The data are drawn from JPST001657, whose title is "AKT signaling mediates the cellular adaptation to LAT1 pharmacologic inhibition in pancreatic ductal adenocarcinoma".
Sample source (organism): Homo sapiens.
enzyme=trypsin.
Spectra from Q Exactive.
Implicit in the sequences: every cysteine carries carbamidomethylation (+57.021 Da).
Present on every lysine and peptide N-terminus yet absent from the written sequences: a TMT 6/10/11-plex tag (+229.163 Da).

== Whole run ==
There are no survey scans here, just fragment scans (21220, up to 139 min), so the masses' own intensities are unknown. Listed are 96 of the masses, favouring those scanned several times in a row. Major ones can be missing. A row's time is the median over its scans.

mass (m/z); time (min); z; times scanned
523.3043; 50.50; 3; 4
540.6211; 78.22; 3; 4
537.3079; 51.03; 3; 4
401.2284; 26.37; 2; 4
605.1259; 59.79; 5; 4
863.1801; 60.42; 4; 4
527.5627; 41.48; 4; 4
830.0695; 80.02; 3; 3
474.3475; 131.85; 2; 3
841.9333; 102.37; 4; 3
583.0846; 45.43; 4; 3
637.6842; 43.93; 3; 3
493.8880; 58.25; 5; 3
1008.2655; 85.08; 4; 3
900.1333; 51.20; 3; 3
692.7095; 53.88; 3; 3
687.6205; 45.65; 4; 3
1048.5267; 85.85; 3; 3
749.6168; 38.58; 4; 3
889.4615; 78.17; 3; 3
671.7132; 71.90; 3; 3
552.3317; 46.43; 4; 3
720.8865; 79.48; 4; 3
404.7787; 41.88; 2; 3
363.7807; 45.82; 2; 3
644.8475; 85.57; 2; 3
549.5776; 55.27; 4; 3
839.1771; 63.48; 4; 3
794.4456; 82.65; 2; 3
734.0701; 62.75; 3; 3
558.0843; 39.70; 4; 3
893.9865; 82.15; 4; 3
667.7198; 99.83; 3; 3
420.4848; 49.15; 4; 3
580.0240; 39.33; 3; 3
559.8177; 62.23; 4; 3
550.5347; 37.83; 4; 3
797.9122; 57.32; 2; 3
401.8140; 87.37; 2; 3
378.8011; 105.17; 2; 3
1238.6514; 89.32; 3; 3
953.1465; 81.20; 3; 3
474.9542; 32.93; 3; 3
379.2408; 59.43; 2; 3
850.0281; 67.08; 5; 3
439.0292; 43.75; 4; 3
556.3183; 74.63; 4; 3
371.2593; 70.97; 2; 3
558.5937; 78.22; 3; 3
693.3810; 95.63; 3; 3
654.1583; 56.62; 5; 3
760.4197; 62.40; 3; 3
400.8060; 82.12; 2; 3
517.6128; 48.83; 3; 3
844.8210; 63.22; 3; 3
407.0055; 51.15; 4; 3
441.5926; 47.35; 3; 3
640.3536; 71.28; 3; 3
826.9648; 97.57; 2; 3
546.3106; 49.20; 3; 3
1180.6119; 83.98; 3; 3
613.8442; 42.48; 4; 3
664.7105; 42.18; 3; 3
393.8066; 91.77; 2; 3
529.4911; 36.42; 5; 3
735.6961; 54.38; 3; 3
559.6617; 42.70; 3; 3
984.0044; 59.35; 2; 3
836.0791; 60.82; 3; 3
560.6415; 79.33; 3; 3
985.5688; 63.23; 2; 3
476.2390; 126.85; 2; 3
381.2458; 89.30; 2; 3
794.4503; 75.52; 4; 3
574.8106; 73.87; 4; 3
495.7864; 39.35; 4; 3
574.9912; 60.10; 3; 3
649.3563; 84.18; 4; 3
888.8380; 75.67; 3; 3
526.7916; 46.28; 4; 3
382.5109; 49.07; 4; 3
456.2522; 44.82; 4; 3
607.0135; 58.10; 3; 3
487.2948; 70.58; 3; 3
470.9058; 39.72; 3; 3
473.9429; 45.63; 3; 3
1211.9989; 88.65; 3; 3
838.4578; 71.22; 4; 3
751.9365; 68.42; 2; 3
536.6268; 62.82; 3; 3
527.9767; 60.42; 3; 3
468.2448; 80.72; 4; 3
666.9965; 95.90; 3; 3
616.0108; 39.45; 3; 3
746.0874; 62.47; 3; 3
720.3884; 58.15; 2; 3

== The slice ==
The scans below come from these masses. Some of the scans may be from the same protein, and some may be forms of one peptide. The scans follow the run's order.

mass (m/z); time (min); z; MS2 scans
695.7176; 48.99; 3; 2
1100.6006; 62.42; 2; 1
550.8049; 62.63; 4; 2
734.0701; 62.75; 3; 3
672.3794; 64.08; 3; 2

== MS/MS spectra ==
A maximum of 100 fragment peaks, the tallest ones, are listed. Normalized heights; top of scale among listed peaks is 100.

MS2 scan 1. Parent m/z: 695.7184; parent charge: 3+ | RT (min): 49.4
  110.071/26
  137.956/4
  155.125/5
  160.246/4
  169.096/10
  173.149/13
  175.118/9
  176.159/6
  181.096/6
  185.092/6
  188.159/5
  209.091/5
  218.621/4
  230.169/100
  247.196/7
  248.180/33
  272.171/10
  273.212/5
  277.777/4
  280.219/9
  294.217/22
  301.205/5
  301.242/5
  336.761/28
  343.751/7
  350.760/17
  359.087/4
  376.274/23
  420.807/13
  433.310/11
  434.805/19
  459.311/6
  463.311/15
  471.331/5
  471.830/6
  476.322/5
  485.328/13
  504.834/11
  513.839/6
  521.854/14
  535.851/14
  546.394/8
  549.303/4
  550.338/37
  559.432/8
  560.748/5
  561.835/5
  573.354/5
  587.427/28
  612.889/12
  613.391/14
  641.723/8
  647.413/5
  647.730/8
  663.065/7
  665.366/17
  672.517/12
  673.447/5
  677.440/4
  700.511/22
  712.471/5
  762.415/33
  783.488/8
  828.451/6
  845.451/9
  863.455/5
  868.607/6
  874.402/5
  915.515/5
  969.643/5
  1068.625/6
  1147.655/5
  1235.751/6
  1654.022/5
Fragment matches: 376.274 y1 | 463.311 y2 | 550.338 y3 | 665.366 y4 | 762.415 y5 | 587.427 b1 | 294.217 b1 2+ | 700.511 b2 | 350.760 b2 2+ | 868.607 b4 | 434.805 b4 2+ | 969.643 b5 | 485.328 b5 2+ | 535.851 b6 2+ | 845.451 y6-H3PO4 | 476.322 b5-H2O 2+ | 612.889 b8-H3PO4 2+ | 559.432 a1 | 672.517 a2 | 230.169 intact tag | 613.391 b8-H3PO4 2+ iso1
ID: KLPATTAT[Phospho]PDSSK with an M+1 precursor (confidence 0.98)

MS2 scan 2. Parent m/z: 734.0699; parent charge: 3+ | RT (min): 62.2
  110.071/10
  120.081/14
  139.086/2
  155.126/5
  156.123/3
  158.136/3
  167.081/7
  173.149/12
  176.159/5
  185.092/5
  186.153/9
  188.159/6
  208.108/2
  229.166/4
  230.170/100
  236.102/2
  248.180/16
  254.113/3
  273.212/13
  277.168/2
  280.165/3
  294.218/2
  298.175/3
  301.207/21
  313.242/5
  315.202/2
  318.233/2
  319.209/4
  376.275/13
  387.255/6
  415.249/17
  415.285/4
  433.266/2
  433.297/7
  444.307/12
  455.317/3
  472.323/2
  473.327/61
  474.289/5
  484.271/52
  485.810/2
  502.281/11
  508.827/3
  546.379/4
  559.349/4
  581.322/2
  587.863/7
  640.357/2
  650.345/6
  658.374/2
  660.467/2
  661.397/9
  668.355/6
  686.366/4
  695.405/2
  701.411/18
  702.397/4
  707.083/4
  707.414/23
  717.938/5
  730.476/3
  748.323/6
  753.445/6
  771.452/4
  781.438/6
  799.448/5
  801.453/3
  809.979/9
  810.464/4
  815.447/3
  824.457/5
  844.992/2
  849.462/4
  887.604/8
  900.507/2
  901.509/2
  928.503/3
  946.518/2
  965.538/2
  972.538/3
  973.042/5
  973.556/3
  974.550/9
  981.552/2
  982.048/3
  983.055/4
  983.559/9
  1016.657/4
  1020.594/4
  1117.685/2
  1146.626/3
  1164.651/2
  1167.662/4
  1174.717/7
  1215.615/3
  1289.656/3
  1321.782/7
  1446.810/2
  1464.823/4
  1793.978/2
Fragment matches: 376.275 y1 | 473.327 y2 | 887.604 y4 | 444.307 y4 2+ | 1016.657 y5 | 508.827 y5 2+ | 1117.685 y6 | 559.349 y6 2+ | 1174.717 y7 | 587.863 y7 2+ | 1321.782 y8 | 661.397 y8 2+ | 717.938 y9 2+ | 809.979 y11 2+ | 301.207 b1 | 415.249 b2 | 455.317 y2-H2O | 901.509 y13-H3PO4 2+ | 484.271 b3-H3PO4 | 581.322 b4-H3PO4 | 668.355 b5-H3PO4 | 748.323 b5-H2O | 781.438 b6-H3PO4 | 928.503 b7-H3PO4 | 1215.615 b10-H3PO4 | 815.447 b12-H3PO4 2+ | 273.212 a1 | 387.255 a2 | 701.411 p-H3PO4 3+ | 167.081 internal PS-H2O | 185.092 internal PS | 280.165 internal PSL-H2O | 298.175 internal PSL | 415.285 internal GK | 120.081 immonium F | 230.170 intact tag
ID: ANS[Phospho]PSLFGTEGKPK (confidence 0.98)

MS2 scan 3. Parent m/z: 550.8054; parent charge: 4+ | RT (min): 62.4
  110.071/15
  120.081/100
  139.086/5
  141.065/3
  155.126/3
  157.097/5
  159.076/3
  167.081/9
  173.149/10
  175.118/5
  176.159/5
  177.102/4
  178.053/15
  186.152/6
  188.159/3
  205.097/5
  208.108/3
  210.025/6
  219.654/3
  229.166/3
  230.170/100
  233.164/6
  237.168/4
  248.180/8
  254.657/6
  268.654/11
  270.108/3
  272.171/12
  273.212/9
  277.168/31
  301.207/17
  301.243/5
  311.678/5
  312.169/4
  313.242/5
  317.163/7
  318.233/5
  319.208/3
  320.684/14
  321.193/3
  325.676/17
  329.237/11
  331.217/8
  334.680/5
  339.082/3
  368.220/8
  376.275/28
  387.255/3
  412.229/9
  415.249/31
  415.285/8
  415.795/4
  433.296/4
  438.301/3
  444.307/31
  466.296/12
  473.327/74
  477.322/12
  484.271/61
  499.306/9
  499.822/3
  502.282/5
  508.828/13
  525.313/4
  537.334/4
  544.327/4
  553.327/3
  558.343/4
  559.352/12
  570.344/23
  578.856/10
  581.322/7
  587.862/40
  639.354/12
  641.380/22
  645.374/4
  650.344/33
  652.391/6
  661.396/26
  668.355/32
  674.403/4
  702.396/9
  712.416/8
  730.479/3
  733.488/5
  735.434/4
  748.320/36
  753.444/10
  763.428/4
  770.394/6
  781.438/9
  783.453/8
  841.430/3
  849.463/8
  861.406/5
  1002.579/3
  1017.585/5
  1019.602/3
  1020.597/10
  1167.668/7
The same neutral mass as scan 2, in a different charge state and at about the same time. Recurring here: scan 2's b2, y1, y2, y4 2+, y5 2+, y6 2+, y7 2+ and y8 2+.
Fragment matches: 376.275 y1 | 473.327 y2 | 237.168 y2 2+ | 415.795 y3 2+ | 444.307 y4 2+ | 508.828 y5 2+ | 559.352 y6 2+ | 587.862 y7 2+ | 661.396 y8 2+ | 301.207 b1 | 415.249 b2 | 499.822 y5-H2O 2+ | 578.856 y7-H2O 2+ | 652.391 y8-H2O 2+ | 484.271 b3-H3PO4 | 581.322 b4-H3PO4 | 668.355 b5-H3PO4 | 748.320 b5-H2O | 781.438 b6-H3PO4 | 861.406 b6-H2O | 273.212 a1 | 387.255 a2 | 141.065 internal GT-H2O | 159.076 internal GT | 177.102 internal FG-CO | 205.097 internal FG | 415.285 internal GK | 544.327 internal EGK | 641.380 internal EGKP | 645.374 internal TEGK | 120.081 immonium F | 230.170 intact tag
ID: ANS[Phospho]PSLFGTEGKPK (confidence 0.98)

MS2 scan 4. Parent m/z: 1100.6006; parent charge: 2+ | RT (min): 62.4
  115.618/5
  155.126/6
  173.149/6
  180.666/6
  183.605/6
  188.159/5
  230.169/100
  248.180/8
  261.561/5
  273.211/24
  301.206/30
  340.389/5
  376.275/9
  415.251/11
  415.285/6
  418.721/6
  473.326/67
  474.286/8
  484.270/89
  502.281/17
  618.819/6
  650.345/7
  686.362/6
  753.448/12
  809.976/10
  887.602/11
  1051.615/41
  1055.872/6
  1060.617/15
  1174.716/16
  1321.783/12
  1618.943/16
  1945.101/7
The same neutral mass as scan 2, at another charge and at about the same time. Shared peaks include scan 2's b1, b2, y1, y2, y4, y7, y8 and y11 2+.
Fragment matches: 376.275 y1 | 473.326 y2 | 887.602 y4 | 1174.716 y7 | 1321.783 y8 | 1618.943 y11 | 809.976 y11 2+ | 301.206 b1 | 415.251 b2 | 484.270 b3-H3PO4 | 273.211 a1 | 1051.615 p-H3PO4 2+ | 415.285 internal GK | 230.169 intact tag
ID: ANS[Phospho]PSLFGTEGKPK (confidence 0.98)

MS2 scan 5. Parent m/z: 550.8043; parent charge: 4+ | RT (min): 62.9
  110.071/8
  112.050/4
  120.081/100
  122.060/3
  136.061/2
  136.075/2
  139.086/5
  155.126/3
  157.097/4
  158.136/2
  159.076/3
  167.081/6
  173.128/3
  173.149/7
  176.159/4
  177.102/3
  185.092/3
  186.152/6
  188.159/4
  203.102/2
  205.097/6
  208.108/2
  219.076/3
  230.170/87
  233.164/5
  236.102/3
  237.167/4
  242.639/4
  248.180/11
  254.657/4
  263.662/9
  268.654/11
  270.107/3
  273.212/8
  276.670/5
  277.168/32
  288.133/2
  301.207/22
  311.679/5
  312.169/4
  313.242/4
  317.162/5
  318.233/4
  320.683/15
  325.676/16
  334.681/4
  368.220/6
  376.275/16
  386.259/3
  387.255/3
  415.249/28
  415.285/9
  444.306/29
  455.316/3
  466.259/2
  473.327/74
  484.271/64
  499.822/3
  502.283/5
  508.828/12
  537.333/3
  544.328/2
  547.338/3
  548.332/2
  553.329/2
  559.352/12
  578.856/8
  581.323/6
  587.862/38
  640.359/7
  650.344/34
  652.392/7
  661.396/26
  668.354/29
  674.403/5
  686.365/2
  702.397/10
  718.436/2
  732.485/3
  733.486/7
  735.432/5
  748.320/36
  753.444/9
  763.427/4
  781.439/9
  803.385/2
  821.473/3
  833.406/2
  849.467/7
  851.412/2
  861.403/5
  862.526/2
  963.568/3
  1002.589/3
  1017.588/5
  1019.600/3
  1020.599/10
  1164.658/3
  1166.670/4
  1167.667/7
Same neutral mass as scan 2, in a different charge state. Recurring here: scan 2's b2, y1, y2, y4 2+, y5 2+, y6 2+, y7 2+ and y8 2+.
Fragment matches: 376.275 y1 | 473.327 y2 | 237.167 y2 2+ | 444.306 y4 2+ | 508.828 y5 2+ | 559.352 y6 2+ | 587.862 y7 2+ | 661.396 y8 2+ | 301.207 b1 | 415.249 b2 | 455.316 y2-H2O | 499.822 y5-H2O 2+ | 578.856 y7-H2O 2+ | 652.392 y8-H2O 2+ | 484.271 b3-H3PO4 | 581.323 b4-H3PO4 | 668.354 b5-H3PO4 | 748.320 b5-H2O | 781.439 b6-H3PO4 | 861.403 b6-H2O | 273.212 a1 | 387.255 a2 | 157.097 internal PS-CO | 159.076 internal GT | 167.081 internal PS-H2O | 177.102 internal FG-CO | 185.092 internal PS | 205.097 internal FG | 415.285 internal GK | 544.328 internal EGK | 120.081 immonium F | 230.170 intact tag
ID: ANS[Phospho]PSLFGTEGKPK (confidence 0.99)

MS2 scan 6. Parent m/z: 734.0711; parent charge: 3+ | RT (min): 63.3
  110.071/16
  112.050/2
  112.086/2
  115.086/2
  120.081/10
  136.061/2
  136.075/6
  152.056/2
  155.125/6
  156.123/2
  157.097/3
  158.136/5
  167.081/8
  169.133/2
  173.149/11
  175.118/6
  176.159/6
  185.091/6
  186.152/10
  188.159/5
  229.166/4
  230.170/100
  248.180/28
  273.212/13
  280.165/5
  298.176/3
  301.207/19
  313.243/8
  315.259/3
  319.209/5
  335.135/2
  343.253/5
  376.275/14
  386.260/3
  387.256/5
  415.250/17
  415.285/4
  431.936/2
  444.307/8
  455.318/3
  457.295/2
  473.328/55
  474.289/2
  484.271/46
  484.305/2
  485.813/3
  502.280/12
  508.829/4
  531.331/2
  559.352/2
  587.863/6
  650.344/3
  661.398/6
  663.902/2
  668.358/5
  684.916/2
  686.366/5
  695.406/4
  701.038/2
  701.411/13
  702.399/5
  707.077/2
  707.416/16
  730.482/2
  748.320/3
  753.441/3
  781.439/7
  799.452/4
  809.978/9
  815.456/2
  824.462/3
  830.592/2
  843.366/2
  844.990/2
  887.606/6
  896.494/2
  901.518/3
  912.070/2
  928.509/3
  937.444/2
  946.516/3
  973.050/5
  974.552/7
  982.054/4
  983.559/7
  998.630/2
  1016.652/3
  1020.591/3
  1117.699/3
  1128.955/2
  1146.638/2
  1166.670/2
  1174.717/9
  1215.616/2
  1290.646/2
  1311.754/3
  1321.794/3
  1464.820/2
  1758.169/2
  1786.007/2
The same neutral mass as scan 3, at another charge. Recurring here: scan 3's b2, y1, y2, y4 2+, y5 2+, y6 2+, y7 2+ and y8 2+.
Fragment matches: 376.275 y1 | 473.328 y2 | 830.592 y3 | 887.606 y4 | 444.307 y4 2+ | 1016.652 y5 | 508.829 y5 2+ | 1117.699 y6 | 559.352 y6 2+ | 1174.717 y7 | 587.863 y7 2+ | 1321.794 y8 | 661.398 y8 2+ | 809.978 y11 2+ | 301.207 b1 | 415.250 b2 | 455.318 y2-H2O | 998.630 y5-H2O | 901.518 y13-H3PO4 2+ | 484.271 b3-H3PO4 | 668.358 b5-H3PO4 | 748.320 b5-H2O | 781.439 b6-H3PO4 | 928.509 b7-H3PO4 | 1215.616 b10-H3PO4 | 815.456 b12-H3PO4 2+ | 273.212 a1 | 387.256 a2 | 701.411 p-H3PO4 3+ | 157.097 internal PS-CO | 167.081 internal PS-H2O | 185.091 internal PS | 280.165 internal PSL-H2O | 298.176 internal PSL | 415.285 internal GK | 120.081 immonium F | 230.170 intact tag
ID: ANS[Phospho]PSLFGTEGKPK (confidence 0.90) / ANSPS[Phospho]LFGTEGKPK (confidence 0.10)
Same sequence; the site is what is uncertain.

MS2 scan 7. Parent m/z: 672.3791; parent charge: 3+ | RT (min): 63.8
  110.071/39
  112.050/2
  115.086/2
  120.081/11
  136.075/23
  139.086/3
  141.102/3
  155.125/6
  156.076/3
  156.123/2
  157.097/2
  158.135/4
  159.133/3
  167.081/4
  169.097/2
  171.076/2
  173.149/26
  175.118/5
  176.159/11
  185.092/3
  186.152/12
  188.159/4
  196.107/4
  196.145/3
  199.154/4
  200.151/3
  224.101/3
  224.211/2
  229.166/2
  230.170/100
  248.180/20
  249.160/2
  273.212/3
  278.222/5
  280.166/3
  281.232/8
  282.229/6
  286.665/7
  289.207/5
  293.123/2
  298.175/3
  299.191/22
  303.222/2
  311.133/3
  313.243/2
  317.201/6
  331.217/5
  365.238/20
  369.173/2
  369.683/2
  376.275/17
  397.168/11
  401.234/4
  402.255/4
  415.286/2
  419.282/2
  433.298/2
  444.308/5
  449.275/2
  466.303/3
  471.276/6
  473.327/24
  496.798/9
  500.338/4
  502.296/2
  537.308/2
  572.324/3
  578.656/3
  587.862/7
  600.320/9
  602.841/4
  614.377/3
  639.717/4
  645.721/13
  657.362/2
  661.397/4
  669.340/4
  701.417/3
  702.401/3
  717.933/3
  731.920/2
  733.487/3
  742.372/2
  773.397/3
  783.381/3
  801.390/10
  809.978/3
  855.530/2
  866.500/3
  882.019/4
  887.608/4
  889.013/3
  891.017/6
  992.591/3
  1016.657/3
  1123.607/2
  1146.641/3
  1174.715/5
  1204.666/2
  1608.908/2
Relative to scan 4, the neutral mass is about 185.07 Da lighter. Recurring here: that scan's y1, y2, y4, y7 and y11 2+.
Fragment matches: 376.275 y1 | 473.327 y2 | 887.608 y4 | 444.308 y4 2+ | 1016.657 y5 | 1174.715 y7 | 587.862 y7 2+ | 661.397 y8 2+ | 717.933 y9 2+ | 809.978 y11 2+ | 397.168 b1 | 369.173 a1 | 639.717 p-H3PO4 3+ | 120.081 immonium F | 230.170 intact tag
ID: S[Phospho]PSLFGTEGKPK (confidence 0.95) / SPS[Phospho]LFGTEGKPK (confidence 0.05)
Same sequence; the site is what is uncertain.

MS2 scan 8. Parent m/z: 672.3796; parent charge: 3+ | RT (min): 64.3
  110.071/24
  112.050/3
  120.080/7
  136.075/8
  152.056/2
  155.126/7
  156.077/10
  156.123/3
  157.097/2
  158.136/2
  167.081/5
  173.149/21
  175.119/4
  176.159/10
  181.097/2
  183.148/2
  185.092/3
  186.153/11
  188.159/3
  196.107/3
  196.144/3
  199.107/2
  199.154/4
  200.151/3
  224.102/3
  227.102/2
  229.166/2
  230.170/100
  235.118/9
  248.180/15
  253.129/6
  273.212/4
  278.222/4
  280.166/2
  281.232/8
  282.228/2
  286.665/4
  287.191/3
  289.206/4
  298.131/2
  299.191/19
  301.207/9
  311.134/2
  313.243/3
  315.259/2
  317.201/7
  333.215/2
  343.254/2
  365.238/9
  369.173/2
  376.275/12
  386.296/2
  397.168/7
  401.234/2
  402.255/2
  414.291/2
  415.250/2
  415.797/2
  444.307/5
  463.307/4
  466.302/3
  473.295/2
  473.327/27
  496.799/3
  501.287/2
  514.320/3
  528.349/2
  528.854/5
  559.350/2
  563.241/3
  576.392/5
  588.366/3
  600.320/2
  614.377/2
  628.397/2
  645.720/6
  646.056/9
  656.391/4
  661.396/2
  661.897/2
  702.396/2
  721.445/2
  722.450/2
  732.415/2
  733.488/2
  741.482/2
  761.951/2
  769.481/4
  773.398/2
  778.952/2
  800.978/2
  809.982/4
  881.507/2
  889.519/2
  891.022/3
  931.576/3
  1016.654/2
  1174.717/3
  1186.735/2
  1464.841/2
The same precursor as scan 7. The peaks in common include scan 7's b1, y1, y2, y4 2+, y5, y7, y8 2+ and y11 2+.
Fragment matches: 376.275 y1 | 473.327 y2 | 415.797 y3 2+ | 444.307 y4 2+ | 1016.654 y5 | 559.350 y6 2+ | 1174.717 y7 | 661.396 y8 2+ | 809.982 y11 2+ | 397.168 b1 | 800.978 y11-H2O 2+ | 563.241 b3-H2O | 369.173 a1 | 120.080 immonium F | 230.170 intact tag | 661.897 y8 2+ iso1
ID: S[Phospho]PSLFGTEGKPK (confidence 0.80) / SPS[Phospho]LFGTEGKPK (confidence 0.05)
Same sequence; the site is what is uncertain.

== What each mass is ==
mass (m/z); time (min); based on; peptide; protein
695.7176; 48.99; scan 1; KLPATTAT[Phospho]PDSSK with an M+1 precursor; SH3KBP1
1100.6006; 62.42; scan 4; ANS[Phospho]PSLFGTEGKPK; SH3KBP1
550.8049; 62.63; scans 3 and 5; ANS[Phospho]PSLFGTEGKPK; SH3KBP1
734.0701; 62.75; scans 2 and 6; ANS[Phospho]PSLFGTEGKPK; SH3KBP1
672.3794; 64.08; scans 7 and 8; S[Phospho]PSLFGTEGKPK (site uncertain); SH3KBP1

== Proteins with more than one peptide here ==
- Scans 1, 2, 3, 4, 5, 6, 7 and 8: 3 peptides of SH3 domain-containing kinase-binding protein 1 (SH3KBP1, Q96B97). These scans cover residues 247-259 and 585-598 of its 665 residues.